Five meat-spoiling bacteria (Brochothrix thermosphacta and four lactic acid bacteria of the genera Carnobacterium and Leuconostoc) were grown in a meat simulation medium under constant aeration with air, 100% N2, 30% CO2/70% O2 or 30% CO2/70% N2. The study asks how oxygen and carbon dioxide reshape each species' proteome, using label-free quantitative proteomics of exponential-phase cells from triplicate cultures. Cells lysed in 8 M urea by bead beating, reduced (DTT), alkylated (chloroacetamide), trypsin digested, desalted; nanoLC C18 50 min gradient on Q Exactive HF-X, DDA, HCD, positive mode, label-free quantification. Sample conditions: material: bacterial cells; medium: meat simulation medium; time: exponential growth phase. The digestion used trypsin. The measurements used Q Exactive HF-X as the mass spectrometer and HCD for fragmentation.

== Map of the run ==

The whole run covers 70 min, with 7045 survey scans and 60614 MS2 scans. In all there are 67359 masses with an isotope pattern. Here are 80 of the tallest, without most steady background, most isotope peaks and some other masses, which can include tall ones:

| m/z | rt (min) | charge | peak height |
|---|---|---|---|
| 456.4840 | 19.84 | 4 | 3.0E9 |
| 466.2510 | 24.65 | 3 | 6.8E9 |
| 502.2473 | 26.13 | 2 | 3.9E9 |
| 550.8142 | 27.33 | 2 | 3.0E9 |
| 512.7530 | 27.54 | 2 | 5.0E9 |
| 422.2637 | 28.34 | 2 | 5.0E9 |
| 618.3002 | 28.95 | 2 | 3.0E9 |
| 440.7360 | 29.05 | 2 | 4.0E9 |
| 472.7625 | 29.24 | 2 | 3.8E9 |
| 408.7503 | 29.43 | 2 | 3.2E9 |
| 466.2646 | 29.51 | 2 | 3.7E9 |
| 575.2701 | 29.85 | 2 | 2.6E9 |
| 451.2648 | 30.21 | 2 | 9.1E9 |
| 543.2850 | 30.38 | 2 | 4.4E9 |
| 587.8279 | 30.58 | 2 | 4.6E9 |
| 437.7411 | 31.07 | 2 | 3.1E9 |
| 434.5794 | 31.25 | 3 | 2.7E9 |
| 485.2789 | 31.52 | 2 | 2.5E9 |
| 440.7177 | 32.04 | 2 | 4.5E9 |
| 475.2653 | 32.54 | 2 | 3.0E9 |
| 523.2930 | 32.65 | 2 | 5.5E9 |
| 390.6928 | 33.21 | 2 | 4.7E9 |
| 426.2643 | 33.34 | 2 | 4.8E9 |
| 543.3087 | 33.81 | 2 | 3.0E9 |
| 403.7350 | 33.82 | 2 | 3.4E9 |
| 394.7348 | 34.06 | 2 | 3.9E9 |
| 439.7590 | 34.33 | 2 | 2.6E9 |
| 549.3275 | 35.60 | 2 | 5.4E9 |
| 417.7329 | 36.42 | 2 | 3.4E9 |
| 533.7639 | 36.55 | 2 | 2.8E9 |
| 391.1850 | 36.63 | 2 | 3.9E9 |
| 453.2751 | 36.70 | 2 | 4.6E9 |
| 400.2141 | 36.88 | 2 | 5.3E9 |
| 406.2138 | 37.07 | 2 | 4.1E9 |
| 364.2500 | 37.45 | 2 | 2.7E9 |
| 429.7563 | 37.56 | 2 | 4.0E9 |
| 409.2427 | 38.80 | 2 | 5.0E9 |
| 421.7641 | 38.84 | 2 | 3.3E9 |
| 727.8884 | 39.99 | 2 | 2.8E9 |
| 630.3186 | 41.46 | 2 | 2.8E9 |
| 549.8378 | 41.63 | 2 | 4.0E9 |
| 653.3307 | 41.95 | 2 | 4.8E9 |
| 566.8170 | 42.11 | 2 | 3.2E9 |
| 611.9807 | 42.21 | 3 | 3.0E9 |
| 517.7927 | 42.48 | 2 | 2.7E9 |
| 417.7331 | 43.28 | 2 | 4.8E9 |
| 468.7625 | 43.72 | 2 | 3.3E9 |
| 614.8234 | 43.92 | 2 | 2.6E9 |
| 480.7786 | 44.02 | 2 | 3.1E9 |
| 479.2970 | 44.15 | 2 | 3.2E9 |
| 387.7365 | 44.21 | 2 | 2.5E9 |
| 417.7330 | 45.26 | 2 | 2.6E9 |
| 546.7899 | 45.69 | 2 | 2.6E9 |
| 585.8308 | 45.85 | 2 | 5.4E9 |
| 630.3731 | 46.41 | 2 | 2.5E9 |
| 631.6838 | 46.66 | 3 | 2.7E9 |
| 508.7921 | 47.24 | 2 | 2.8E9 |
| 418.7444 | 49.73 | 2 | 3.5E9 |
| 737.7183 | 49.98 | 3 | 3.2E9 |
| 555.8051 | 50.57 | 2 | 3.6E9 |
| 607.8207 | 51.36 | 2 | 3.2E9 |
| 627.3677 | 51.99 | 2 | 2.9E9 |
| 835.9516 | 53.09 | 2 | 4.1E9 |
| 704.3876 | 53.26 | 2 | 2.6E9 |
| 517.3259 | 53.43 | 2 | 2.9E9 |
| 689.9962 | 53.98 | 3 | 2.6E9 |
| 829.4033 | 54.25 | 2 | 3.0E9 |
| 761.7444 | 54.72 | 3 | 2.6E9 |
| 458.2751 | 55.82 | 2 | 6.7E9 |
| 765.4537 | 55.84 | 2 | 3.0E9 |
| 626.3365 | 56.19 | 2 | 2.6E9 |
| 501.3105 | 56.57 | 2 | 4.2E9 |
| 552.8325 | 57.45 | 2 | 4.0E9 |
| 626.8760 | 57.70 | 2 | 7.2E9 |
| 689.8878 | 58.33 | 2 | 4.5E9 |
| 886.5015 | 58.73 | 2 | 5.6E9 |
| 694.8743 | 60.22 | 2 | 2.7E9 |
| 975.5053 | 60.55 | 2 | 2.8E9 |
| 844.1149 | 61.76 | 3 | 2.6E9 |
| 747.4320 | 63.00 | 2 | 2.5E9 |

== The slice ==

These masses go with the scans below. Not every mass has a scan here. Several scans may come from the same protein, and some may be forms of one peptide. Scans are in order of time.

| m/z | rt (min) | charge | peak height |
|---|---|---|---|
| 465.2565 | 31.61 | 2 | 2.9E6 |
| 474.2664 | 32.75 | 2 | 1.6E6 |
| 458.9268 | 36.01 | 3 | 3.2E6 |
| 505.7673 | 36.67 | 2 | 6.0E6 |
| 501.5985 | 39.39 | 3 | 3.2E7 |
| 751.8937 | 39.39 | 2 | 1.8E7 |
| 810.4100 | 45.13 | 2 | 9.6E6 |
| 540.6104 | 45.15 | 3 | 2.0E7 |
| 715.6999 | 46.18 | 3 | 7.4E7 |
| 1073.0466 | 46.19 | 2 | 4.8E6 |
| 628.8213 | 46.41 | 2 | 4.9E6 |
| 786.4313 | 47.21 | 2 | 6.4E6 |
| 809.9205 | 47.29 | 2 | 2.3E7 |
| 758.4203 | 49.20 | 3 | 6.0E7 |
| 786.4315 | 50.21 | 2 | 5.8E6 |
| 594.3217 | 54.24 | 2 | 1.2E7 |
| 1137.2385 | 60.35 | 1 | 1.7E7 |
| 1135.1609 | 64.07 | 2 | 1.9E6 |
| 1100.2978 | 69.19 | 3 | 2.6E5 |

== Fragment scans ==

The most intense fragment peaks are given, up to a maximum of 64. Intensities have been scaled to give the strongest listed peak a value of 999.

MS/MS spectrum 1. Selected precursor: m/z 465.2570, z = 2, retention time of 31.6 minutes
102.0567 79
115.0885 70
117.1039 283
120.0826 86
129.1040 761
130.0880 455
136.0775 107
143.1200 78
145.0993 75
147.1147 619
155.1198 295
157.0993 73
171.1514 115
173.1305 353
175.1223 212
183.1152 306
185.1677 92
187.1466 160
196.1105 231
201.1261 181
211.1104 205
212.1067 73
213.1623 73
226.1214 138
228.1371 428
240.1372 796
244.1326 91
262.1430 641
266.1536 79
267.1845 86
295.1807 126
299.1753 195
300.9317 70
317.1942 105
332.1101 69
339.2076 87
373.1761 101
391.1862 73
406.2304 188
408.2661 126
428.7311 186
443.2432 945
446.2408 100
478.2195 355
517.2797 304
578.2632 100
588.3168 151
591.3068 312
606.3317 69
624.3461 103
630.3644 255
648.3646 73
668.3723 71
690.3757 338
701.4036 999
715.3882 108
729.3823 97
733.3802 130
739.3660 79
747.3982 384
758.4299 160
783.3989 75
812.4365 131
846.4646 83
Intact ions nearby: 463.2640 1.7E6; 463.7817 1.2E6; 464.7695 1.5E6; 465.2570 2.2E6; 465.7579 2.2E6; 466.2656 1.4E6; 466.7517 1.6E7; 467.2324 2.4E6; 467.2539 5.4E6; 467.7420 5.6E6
Fragment ions: 102.0567 imm. E | 129.1040 y1-H2O | 130.0880 y1-NH3 | 147.1147 y1 | 155.1198 a2 | 183.1152 b2 | 240.1372 b3 | 244.1326 y2-H2O | 262.1430 y2 | 332.1101 internal SED | 339.2076 b4 | 373.1761 y3-H2O | 391.1862 y3 | 478.2195 y4 | 591.3068 y5 | 668.3723 b7 | 690.3757 y6 | 729.3823 y7-H2O | 747.3982 y7 | 783.3989 b8 | 846.4646 y8
Ranked matches: {"T[Dehydrated]VGVISEDK": 0.90}

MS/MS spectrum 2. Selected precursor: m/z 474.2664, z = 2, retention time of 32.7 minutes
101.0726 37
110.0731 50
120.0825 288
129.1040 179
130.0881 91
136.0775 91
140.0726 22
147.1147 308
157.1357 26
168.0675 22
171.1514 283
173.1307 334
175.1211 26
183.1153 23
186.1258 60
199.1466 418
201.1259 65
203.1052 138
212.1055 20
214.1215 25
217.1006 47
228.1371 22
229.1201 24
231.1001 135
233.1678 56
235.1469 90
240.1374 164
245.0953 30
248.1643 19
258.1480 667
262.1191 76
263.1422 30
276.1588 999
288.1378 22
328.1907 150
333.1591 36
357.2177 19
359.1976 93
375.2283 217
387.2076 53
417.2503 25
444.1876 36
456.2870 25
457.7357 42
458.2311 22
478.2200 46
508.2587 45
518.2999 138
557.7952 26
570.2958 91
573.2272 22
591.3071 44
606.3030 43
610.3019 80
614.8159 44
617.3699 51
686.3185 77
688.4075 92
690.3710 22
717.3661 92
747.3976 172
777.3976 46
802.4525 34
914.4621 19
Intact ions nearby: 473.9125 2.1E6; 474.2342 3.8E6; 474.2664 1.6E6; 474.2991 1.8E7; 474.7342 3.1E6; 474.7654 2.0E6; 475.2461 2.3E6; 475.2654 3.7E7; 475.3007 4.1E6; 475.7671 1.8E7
Relative to scan 1, this peptide measures about 18.02 Da heavier. The peaks in common include that scan's y1, y4, y5, y6 and y7. Moved by the same mass: scan 1's b3 to 258.1480, b4 to 357.2177.
Fragment ions: 129.1040 y1-H2O | 130.0881 y1-NH3 | 147.1147 y1 | 173.1307 a2 | 183.1153 b2-H2O | 201.1259 b2 | 231.1001 y4-NH3(2+) | 240.1374 b3-H2O | 258.1480 b3 | 357.2177 b4 | 478.2200 y4 | 591.3071 y5 | 690.3710 y6 | 747.3976 y7
Ranked matches: {"TVGVISEDK": 0.90}
Probable co-eluting peptide: FNAVTGNVK/2 at m/z 475.27, with 333.1591 b3 | 417.2503 y4 | 518.2999 y5 | 617.3699 y6 | 688.4075 y7 | 802.4525 y8

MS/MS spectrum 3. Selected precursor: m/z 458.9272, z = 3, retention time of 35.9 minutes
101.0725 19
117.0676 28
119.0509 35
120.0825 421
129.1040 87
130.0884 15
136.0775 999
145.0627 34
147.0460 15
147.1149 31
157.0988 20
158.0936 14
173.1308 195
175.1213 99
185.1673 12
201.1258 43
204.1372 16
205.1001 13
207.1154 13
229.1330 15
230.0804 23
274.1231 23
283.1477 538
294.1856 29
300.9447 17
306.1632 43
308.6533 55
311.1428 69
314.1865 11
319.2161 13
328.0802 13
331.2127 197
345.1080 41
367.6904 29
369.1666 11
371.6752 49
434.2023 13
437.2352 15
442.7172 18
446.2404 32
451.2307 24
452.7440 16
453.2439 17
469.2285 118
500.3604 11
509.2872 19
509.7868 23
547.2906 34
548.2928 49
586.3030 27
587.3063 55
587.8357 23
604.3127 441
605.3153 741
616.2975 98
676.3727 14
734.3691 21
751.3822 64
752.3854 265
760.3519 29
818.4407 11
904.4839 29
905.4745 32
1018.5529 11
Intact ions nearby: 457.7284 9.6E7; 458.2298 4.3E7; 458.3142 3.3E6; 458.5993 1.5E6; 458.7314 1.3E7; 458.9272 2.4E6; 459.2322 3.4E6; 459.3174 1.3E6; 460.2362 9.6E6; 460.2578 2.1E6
Fragment ions: 129.1040 y1-H2O | 130.0884 y1-NH3 | 147.1149 y1 | 173.1308 a2 | 201.1258 b2 | 204.1372 y2 | 453.2439 p-NH3(3+) | 509.7868 y9(2+) | 587.8357 y11(2+) | 818.4407 y7 | 905.4745 y8 | 1018.5529 y9
Ranked matches: {"TVGVISEDKIQ[Deamidated]GK": 0.40, "none of these": 0.60}

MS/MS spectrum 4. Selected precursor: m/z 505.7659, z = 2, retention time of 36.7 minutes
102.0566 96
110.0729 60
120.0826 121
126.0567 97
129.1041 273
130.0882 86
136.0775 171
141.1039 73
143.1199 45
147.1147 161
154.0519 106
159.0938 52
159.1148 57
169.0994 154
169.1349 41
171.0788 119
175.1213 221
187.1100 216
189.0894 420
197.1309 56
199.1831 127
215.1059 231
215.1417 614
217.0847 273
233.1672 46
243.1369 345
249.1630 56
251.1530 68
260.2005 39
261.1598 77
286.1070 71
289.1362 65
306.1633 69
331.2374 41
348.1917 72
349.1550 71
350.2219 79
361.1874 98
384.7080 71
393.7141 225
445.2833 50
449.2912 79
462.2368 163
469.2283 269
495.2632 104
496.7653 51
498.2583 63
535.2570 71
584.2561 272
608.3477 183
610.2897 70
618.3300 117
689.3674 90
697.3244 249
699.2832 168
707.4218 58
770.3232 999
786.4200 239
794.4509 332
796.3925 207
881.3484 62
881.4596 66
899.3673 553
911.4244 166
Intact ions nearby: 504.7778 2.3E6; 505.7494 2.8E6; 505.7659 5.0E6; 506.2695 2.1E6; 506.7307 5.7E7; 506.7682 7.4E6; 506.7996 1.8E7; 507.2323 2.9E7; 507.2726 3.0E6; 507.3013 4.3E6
Fragment ions: 102.0566 imm. E | 129.1041 y1-H2O | 130.0882 y1-NH3 | 136.0775 imm. Y | 147.1147 y1 | 189.0894 a2 | 217.0847 b2 | 260.2005 y2 | 286.1070 b3-H2O | 331.2374 y3 | 349.1550 internal YNA | 445.2833 y4 | 462.2368 internal YNAI | 496.7653 p-H2O(2+) | 608.3477 y5 | 707.4218 y6 | 794.4509 y7
Ranked matches: {"SESVYNAIK": 0.99}

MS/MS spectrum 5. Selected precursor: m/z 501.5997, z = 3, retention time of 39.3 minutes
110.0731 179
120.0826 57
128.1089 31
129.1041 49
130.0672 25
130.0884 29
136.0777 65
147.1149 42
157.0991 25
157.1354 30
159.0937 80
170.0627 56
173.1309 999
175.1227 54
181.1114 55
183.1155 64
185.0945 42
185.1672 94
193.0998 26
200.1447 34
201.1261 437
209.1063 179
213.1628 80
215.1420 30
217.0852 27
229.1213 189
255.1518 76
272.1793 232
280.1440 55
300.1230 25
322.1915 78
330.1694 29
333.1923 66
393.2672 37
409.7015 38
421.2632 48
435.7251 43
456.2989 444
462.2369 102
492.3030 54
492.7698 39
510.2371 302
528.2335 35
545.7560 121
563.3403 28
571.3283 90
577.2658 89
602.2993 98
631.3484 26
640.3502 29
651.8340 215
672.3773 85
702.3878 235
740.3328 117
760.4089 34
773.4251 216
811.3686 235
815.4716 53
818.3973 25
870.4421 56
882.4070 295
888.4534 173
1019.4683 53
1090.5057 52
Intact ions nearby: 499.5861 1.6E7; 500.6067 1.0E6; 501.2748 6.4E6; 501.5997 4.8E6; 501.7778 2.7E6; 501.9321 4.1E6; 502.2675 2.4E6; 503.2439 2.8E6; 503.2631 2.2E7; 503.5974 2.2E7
Fragment ions: 110.0731 imm. H | 136.0777 imm. Y | 173.1309 a2 | 175.1227 y1 | 181.1114 internal AH-CO | 183.1155 b2-H2O | 185.1672 internal LV-CO | 201.1261 b2 | 209.1063 internal AH | 213.1628 internal LV | 280.1440 internal AHA | 322.1915 internal LAH | 333.1923 y3 | 421.2632 internal VLAH | 462.2369 y4 | 510.2371 y9(2+) | 545.7560 y10(2+) | 577.2658 y5 | 602.2993 y11(2+) | 651.8340 y12(2+) | 740.3328 y6 | 811.3686 y7 | 882.4070 y8 | 1019.4683 y9 | 1090.5057 y10
Ranked matches: {"SLVLAHAAYDETGR": 0.99}

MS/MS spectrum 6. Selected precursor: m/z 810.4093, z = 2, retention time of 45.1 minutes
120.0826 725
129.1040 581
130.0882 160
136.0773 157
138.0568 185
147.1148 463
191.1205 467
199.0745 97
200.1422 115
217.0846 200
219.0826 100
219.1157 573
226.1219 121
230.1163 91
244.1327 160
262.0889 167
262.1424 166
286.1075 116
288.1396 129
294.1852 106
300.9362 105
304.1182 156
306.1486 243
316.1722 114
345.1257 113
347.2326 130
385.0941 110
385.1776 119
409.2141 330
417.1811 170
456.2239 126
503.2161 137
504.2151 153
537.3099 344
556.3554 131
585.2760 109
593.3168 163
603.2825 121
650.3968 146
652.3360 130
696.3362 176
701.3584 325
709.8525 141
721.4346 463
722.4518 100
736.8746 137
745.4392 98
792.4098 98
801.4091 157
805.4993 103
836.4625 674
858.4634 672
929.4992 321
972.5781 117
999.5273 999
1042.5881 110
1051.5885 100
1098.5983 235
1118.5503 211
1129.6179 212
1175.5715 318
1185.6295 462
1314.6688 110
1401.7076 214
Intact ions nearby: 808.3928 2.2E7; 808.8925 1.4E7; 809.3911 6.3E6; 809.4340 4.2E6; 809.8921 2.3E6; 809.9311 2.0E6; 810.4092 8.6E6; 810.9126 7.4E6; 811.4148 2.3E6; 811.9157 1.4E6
Fragment ions: 120.0826 imm. F | 129.1040 y1-H2O | 130.0882 y1-NH3 | 136.0773 imm. Y | 147.1148 y1 | 191.1205 a2 | 199.0745 internal SE-H2O | 217.0846 internal SE | 219.1157 b2 | 244.1327 y2-H2O | 262.1424 y2 | 286.1075 internal SES-H2O | 288.1396 b3-H2O | 304.1182 internal SES | 306.1486 b3 | 409.2141 y3 | 417.1811 b4-H2O | 504.2151 b5-H2O | 537.3099 y4 | 593.3168 y10(2+) | 603.2825 b6-H2O | 650.3968 y5 | 701.3584 y12(2+) | 721.4346 y6 | 736.8746 y13(2+) | 801.4091 p-H2O(2+) | 836.4625 y7 | 999.5273 y8 | 1098.5983 y9 | 1185.6295 y10 | 1314.6688 y11 | 1401.7076 y12
Ranked matches: {"FASESVYN[Deamidated]AIKFDK": 0.99}

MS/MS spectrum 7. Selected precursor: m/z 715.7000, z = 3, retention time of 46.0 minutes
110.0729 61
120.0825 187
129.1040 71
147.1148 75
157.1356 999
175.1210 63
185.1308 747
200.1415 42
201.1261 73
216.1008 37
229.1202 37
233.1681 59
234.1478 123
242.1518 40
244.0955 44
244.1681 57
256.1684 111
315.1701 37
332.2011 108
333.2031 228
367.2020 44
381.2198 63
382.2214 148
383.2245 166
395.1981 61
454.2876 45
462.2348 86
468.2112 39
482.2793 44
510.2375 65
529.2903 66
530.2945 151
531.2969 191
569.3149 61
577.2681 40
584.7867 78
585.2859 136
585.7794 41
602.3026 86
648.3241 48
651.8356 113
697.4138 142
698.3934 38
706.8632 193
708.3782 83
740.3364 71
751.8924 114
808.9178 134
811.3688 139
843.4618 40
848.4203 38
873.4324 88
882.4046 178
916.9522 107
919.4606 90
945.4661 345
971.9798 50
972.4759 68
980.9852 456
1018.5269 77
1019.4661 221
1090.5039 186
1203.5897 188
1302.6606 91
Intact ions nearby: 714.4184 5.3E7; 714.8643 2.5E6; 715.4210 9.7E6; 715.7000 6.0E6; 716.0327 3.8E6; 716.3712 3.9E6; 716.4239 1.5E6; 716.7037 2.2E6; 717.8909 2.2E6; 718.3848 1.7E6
Relative to scan 5, the neutral mass is about 642.30 Da heavier. The peaks in common include scan 5's y6, y7, y8, y9, y9(2+), y10, y11(2+) and y12(2+).
Fragment ions: 110.0729 imm. H | 157.1356 a2 | 175.1210 y1 | 185.1308 b2 | 201.1261 internal SL | 216.1008 internal AGS | 242.1518 internal LAG | 244.0955 internal EN | 256.1684 b3 | 315.1701 internal NSL | 462.2348 y4 | 510.2375 y9(2+) | 577.2681 y5 | 602.3026 y11(2+) | 651.8356 y12(2+) | 708.3782 y13(2+) | 740.3364 y6 | 751.8924 y14(2+) | 808.9178 y15(2+) | 811.3688 y7 | 873.4324 y16(2+) | 882.4046 y8 | 916.9522 y17(2+) | 945.4661 y18(2+) | 971.9798 y19-H2O(2+) | 972.4759 y19-NH3(2+) | 980.9852 y19(2+) | 1019.4661 y9 | 1090.5039 y10 | 1203.5897 y11 | 1302.6606 y12
Ranked matches: {"ALAGSENSLVLAHAAYDETGR": 0.99}

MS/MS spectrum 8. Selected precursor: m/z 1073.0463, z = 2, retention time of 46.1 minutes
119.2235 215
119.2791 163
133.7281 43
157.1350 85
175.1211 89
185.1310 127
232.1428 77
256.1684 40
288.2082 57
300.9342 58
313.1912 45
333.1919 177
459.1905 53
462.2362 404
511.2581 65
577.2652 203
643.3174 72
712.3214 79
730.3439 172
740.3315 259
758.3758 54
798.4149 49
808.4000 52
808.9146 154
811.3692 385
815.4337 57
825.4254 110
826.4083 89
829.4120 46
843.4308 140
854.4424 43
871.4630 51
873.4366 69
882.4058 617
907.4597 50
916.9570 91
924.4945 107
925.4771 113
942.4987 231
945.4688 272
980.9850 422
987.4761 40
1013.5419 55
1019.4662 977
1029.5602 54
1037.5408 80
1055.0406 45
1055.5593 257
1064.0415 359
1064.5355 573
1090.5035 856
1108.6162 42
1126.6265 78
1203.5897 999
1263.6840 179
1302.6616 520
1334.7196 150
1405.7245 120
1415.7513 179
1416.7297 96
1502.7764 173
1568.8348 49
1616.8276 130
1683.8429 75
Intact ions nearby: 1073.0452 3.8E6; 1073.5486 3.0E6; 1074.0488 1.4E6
Same neutral mass as scan 7, in a different charge state and at about the same time. Recurring here: that scan's y10, y11, y12, y15(2+), y16(2+), y17(2+), y18(2+) and y19(2+).
Fragment ions: 157.1350 a2 | 175.1211 y1 | 185.1310 b2 | 232.1428 y2 | 256.1684 b3 | 313.1912 b4 | 333.1919 y3 | 462.2362 y4 | 511.2581 b6-H2O | 577.2652 y5 | 643.3174 b7 | 730.3439 b8 | 740.3315 y6 | 808.9146 y15(2+) | 811.3692 y7 | 815.4337 a9 | 825.4254 b9-H2O | 826.4083 b9-NH3 | 843.4308 b9 | 873.4366 y16(2+) | 882.4058 y8 | 916.9570 y17(2+) | 924.4945 b10-H2O | 925.4771 b10-NH3 | 942.4987 b10 | 945.4688 y18(2+) | 980.9850 y19(2+) | 1019.4662 y9 | 1064.0415 p-H2O(2+) | 1064.5355 p-NH3(2+) | 1090.5035 y10 | 1108.6162 b12-H2O | 1126.6265 b12 | 1203.5897 y11 | 1263.6840 b13 | 1302.6616 y12 | 1334.7196 b14 | 1415.7513 y13 | 1502.7764 y14 | 1568.8348 b16 | 1616.8276 y15 | 1683.8429 b17
Ranked matches: {"ALAGSENSLVLAHAAYDETGR": 0.99}

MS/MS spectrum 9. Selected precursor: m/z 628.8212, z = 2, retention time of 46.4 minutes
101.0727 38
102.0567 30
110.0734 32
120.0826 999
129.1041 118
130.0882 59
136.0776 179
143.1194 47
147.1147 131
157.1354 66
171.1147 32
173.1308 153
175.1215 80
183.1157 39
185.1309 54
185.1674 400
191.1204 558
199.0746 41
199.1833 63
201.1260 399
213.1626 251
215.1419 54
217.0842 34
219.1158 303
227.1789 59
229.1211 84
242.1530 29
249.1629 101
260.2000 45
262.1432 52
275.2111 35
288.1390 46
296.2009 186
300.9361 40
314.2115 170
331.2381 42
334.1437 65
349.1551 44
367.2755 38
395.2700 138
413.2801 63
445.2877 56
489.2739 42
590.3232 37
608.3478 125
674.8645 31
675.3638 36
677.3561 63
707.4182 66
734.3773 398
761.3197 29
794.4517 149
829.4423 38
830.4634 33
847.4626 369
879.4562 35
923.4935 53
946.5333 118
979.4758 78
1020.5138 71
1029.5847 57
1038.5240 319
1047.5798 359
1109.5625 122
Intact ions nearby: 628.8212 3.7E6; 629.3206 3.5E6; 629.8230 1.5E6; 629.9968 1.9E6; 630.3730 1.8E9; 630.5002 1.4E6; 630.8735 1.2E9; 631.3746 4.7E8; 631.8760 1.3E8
Relative to scan 4, the neutral mass is about 246.11 Da heavier. Shared peaks include that scan's y1, y2, y3, y4, y5, y6 and y7.
Fragment ions: 102.0567 imm. E | 120.0826 imm. F | 129.1041 y1-H2O | 130.0882 y1-NH3 | 136.0776 imm. Y | 147.1147 y1 | 157.1354 internal AI-CO | 185.1309 internal AI | 191.1204 a2 | 199.0746 internal ES-H2O | 217.0842 internal ES | 219.1158 b2 | 260.2000 y2 | 314.2115 y3-NH3 | 331.2381 y3 | 334.1437 b3 | 349.1551 internal YNA | 445.2877 y4 | 608.3478 y5 | 707.4182 y6 | 794.4517 y7 | 923.4935 y8 | 1020.5138 y9-H2O | 1038.5240 y9 | 1109.5625 y10
Ranked matches: {"FAS[Formyl]ESVYNAIK": 0.90}

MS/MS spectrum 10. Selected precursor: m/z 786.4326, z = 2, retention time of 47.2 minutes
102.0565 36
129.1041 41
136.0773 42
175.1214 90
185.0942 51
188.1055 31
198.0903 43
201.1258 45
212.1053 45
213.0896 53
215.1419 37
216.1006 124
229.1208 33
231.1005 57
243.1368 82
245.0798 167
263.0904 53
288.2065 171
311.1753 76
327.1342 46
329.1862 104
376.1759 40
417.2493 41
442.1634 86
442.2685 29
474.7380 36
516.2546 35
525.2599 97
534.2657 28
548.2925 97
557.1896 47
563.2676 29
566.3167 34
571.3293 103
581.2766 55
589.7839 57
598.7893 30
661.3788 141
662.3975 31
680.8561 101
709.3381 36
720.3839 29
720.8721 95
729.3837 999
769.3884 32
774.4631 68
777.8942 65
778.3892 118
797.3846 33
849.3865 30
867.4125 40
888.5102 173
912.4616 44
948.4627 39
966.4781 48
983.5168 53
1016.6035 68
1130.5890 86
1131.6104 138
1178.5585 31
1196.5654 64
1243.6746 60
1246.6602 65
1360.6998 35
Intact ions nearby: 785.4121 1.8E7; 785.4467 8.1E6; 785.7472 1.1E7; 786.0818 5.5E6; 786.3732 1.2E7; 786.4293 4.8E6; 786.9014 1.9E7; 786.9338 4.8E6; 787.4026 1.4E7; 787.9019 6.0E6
Fragment ions: 129.1041 y1-H2O | 188.1055 a2 | 198.0903 b2-H2O | 216.1006 b2 | 311.1753 b3-H2O | 329.1862 b3 | 442.2685 b4 | 571.3293 y5 | 983.5168 y8 | 1130.5890 y9 | 1243.6746 y10
Ranked matches: {"NTIIFAFH[Carbamidomethyl]PQAQK": 0.70, "none of these": 0.30}

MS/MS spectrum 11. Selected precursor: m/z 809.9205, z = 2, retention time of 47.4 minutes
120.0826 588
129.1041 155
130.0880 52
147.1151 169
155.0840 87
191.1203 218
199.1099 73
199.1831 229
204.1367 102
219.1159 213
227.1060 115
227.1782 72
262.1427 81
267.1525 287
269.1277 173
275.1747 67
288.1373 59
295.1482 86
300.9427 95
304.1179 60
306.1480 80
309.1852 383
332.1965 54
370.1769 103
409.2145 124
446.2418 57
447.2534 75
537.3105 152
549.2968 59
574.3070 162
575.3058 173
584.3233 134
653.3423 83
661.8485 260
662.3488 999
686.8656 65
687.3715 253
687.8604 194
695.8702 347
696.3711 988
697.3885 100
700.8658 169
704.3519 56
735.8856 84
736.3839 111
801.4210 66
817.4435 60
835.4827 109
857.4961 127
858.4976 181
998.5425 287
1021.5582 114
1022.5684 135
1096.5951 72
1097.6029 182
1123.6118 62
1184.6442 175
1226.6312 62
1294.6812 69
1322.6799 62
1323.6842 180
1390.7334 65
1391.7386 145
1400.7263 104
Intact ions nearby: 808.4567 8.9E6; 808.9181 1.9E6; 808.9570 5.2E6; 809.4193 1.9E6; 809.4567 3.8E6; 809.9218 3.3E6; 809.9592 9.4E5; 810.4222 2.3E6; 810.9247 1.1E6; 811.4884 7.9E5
Against scan 6, this peptide measures about 0.98 Da lighter. Shared peaks include scan 6's b2, b3, y1, y2, y3 and y4. Shifted by that mass: scan 6's y7 to 835.4827, y8 to 998.5425, y9 to 1097.6029, y10 to 1184.6442, y12 to 1400.7263.
Fragment ions: 120.0826 imm. F | 129.1041 y1-H2O | 130.0880 y1-NH3 | 147.1151 y1 | 191.1203 a2 | 219.1159 b2 | 262.1427 y2 | 288.1373 b3-H2O | 304.1179 internal SES | 306.1480 b3 | 409.2145 y3 | 537.3105 y4 | 700.8658 y12(2+) | 736.3839 y13(2+) | 835.4827 y7 | 998.5425 y8 | 1097.6029 y9 | 1184.6442 y10 | 1400.7263 y12
Ranked matches: {"FASESVYNAIKFDK": 0.99}
Probable co-eluting peptide: LIPGNTYGIIGANGAGK/2 at m/z 808.46, with 204.1367 y2 | 227.1782 b2 | 275.1747 y3 | 332.1965 y4 | 446.2418 y5 | 857.4961 y10

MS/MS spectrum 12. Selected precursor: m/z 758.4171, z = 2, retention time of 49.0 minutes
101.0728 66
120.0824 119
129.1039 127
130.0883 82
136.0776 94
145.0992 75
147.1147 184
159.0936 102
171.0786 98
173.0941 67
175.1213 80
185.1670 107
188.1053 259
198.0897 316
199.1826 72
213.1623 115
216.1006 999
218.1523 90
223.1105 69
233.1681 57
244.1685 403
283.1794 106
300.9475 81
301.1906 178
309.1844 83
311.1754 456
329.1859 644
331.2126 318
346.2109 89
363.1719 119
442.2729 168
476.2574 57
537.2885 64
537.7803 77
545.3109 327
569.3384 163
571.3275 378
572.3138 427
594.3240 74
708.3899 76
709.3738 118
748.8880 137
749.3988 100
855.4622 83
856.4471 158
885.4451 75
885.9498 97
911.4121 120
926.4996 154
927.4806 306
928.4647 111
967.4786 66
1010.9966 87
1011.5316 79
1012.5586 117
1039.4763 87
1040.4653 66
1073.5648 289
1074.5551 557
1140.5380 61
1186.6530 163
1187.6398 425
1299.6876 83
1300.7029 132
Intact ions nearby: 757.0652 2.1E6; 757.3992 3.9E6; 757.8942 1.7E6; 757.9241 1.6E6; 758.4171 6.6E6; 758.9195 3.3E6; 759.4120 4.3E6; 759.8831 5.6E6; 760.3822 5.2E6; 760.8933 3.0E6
Fragment ions: 101.0728 imm. Q | 120.0824 imm. F | 129.1039 y1-H2O | 130.0883 y1-NH3 | 147.1147 y1 | 188.1053 a2 | 198.0897 b2-H2O | 216.1006 b2 | 301.1906 a3 | 311.1754 b3-H2O | 329.1859 b3 | 346.2109 y3 | 442.2729 b4 | 537.7803 y9(2+) | 571.3275 b5-H2O | 572.3138 y5 | 594.3240 y10(2+) | 709.3738 y6 | 749.3988 p-H2O(2+) | 856.4471 y7 | 926.4996 b8-H2O | 927.4806 y8 | 1074.5551 y9 | 1187.6398 y10
Ranked matches: {"NTIIFAFHPQ[Deamidated]AQK": 0.60, "NTIIFAFHPQAQ[Deamidated]K": 0.15, "NTIIFAFHPQAQK with an M+1 precursor": 0.05, "none of these": 0.20}

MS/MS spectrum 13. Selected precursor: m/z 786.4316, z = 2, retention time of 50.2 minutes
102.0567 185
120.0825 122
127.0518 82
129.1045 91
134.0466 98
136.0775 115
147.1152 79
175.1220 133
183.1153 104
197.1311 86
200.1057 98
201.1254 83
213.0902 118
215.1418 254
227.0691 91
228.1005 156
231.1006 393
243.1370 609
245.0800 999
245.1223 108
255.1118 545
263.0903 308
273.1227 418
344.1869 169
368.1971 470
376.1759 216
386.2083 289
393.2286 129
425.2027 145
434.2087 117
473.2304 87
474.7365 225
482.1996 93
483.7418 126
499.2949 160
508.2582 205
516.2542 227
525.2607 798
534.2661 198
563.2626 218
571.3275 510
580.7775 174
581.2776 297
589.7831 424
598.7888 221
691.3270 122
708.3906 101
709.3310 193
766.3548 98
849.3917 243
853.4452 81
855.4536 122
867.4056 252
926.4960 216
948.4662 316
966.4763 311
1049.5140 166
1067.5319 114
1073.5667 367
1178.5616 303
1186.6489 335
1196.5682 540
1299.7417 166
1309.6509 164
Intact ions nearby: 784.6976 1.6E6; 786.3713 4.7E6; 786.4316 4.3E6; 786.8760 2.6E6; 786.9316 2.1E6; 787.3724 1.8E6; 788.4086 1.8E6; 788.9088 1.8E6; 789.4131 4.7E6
Fragment ions: 120.0825 imm. F | 129.1045 y1-H2O | 147.1152 y1 | 255.1118 b2-H2O | 273.1227 b2 | 368.1971 b3-H2O | 386.2083 b3 | 499.2949 b4 | 571.3275 y5 | 708.3906 y6 | 855.4536 y7 | 926.4960 y8 | 1073.5667 y9 | 1186.6489 y10 | 1299.7417 y11
Ranked matches: {"[Carbamidomethyl]-NTIIFAFHPQAQK": 0.60, "none of these": 0.40}

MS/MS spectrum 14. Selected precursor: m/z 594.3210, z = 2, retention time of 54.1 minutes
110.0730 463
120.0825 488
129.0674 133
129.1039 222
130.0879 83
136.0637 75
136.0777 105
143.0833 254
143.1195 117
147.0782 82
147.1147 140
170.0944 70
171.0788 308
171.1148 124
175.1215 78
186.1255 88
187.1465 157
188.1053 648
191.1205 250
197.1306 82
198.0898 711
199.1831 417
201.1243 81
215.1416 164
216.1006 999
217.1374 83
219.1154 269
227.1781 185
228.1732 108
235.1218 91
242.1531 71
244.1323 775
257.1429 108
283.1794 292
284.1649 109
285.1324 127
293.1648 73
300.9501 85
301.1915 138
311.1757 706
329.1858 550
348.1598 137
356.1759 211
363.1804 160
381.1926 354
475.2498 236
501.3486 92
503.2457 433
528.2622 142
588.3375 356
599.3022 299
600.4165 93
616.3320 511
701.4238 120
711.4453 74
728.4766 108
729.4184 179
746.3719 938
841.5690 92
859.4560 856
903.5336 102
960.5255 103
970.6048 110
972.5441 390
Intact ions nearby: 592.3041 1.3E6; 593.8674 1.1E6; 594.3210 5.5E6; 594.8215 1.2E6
Fragment ions: 110.0730 imm. H | 120.0825 imm. F | 129.0674 y1-H2O | 147.0782 y1 | 187.1465 internal TI-CO | 188.1053 a2 | 191.1205 internal FA-CO | 197.1306 internal TI-H2O | 198.0898 b2-H2O | 199.1831 internal II-CO | 215.1416 internal TI | 216.1006 b2 | 219.1154 internal FA | 227.1781 internal II | 235.1218 internal HP | 244.1323 y2 | 301.1915 a3 | 311.1757 b3-H2O | 329.1858 b3 | 356.1759 internal AFH | 363.1804 y3-H2O | 381.1926 y3 | 503.2457 internal FAFH | 528.2622 y4 | 599.3022 y5 | 746.3719 y6 | 859.4560 y7 | 972.5441 y8
Ranked matches: {"NTIIFAFHPQ": 0.99}

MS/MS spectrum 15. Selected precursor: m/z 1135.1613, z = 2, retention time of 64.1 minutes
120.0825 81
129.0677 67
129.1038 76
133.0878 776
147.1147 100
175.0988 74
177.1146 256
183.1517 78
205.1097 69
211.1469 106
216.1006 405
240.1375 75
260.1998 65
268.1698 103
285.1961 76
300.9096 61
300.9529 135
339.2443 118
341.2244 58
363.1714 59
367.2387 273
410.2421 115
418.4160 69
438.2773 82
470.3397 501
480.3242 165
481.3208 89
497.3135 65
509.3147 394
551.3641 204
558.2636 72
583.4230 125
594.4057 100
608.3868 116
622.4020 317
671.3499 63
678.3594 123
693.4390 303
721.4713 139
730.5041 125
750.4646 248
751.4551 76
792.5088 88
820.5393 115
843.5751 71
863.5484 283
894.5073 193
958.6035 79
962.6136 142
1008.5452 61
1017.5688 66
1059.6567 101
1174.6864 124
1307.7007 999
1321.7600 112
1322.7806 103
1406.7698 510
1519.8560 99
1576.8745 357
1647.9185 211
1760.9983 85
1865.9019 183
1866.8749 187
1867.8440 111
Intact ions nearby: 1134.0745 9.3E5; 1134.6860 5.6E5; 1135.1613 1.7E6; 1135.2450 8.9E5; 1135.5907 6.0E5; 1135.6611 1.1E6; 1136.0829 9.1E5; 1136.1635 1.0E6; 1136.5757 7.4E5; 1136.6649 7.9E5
Fragment ions: 120.0825 imm. F | 129.0677 internal AG | 129.1038 y1-H2O | 147.1147 y1 | 183.1517 internal PL-CO | 211.1469 internal PL | 216.1006 internal TN | 240.1375 b3 | 268.1698 internal PLG | 341.2244 internal GVLA | 367.2387 internal PLGV | 410.2421 b5 | 480.3242 internal PLGVL | 481.3208 a6 | 509.3147 b6 | 551.3641 internal PLGVLA | 594.4057 a7 | 622.4020 b7 | 693.4390 b8 | 750.4646 b9 | 863.5484 b10 | 894.5073 y8 | 962.6136 b11 | 1008.5452 y9 | 1059.6567 b12 | 1307.7007 y12 | 1406.7698 y13 | 1519.8560 y14 | 1576.8745 y15 | 1647.9185 y16 | 1760.9983 y17
Ranked matches: {"AAPLGVLAGIVPTTNPTSTTIFK": 0.99}

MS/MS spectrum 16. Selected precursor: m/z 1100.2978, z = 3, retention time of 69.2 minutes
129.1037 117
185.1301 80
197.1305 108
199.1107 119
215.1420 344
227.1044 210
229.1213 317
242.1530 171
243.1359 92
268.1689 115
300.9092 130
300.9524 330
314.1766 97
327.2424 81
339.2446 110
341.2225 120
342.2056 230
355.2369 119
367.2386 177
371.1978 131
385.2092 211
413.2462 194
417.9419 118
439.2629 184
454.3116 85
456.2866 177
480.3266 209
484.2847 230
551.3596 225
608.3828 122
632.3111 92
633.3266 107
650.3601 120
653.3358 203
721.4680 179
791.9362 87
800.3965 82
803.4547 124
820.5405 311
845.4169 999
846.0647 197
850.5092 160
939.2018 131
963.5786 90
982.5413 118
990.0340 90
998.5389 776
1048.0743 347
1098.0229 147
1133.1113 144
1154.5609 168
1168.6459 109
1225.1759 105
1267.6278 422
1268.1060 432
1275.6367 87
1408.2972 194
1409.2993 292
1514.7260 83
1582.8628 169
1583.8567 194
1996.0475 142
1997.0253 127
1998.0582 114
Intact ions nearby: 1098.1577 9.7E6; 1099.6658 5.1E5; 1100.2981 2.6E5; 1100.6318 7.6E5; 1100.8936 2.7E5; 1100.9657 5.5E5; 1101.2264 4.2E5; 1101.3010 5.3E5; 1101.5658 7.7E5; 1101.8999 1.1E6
Fragment ions: 129.1037 y1-H2O | 229.1213 b2 | 242.1530 internal LAG | 268.1689 internal PLG | 314.1766 internal ELA | 341.2225 internal GVLA | 342.2056 b3 | 355.2369 internal LAGI | 367.2386 internal PLGV | 385.2092 internal ELAA | 413.2462 b4 | 456.2866 a5 | 484.2847 b5 | 551.3596 internal PLGVLA | 633.3266 y6-NH3 | 650.3601 y6 | 791.9362 y14(2+) | 850.5092 b9 | 963.5786 b10 | 982.5413 y8 | 990.0340 y18-NH3(2+) | 998.5389 y18(2+) | 1048.0743 y19(2+) | 1133.1113 y21(2+) | 1168.6459 y22(2+) | 1225.1759 y23(2+) | 1408.2972 y27(2+) | 1582.8628 y14 | 1583.8567 y14 isotope | 1996.0475 y18
Ranked matches: {"VELAAPLGVLAGIVPTTNPTSTTIFK[Carbamidomethyl]SMLTAK": 0.40, "none of these": 0.60}

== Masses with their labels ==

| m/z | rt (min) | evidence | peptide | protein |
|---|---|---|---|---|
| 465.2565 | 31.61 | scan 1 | T[Dehydrated]VGVISEDK | adhE |
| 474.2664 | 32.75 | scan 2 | TVGVISEDK | adhE |
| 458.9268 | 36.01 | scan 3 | TVGVISEDKIQ[Deamidated]GK (only a guess) | adhE, if the peptide is right |
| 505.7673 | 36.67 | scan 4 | SESVYNAIK | adhE |
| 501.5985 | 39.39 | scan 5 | SLVLAHAAYDETGR | adhE |
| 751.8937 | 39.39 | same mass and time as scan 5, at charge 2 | SLVLAHAAYDETGR | adhE |
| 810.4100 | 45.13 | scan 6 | FASESVYN[Deamidated]AIKFDK | adhE |
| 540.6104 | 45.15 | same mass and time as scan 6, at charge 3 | FASESVYN[Deamidated]AIKFDK | adhE |
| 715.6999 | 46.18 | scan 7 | ALAGSENSLVLAHAAYDETGR | adhE |
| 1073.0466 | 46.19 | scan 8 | ALAGSENSLVLAHAAYDETGR | adhE |
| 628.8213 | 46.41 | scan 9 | FAS[Formyl]ESVYNAIK | adhE |
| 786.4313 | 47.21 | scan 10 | NTIIFAFH[Carbamidomethyl]PQAQK (uncertain) | adhE, if the peptide is right |
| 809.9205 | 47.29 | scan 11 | FASESVYNAIKFDK | adhE |
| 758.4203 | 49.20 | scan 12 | NTIIFAFHPQ[Deamidated]AQK (uncertain) | adhE, if the peptide is right |
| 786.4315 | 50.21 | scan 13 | [Carbamidomethyl]-NTIIFAFHPQAQK (uncertain) | adhE, if the peptide is right |
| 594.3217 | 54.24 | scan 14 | NTIIFAFHPQ | adhE |
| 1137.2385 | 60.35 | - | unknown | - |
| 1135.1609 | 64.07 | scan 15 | AAPLGVLAGIVPTTNPTSTTIFK | adhE |
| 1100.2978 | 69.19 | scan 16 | VELAAPLGVLAGIVPTTNPTSTTIFK[Carbamidomethyl]SMLTAK (only a guess) | adhE, if the peptide is right |

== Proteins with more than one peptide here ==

- Scans 1, 2, 4, 5, 6, 7, 8, 9, 11, 14 and 15: 8 peptides of Aldehyde-alcohol dehydrogenase (adhE, A0A9Q3SXY5). These scans cover residues 60-80, 92-114, 122-144 and 153-162 of its 900 residues. Scans 3, 10, 12, 13 and 16 may belong here too.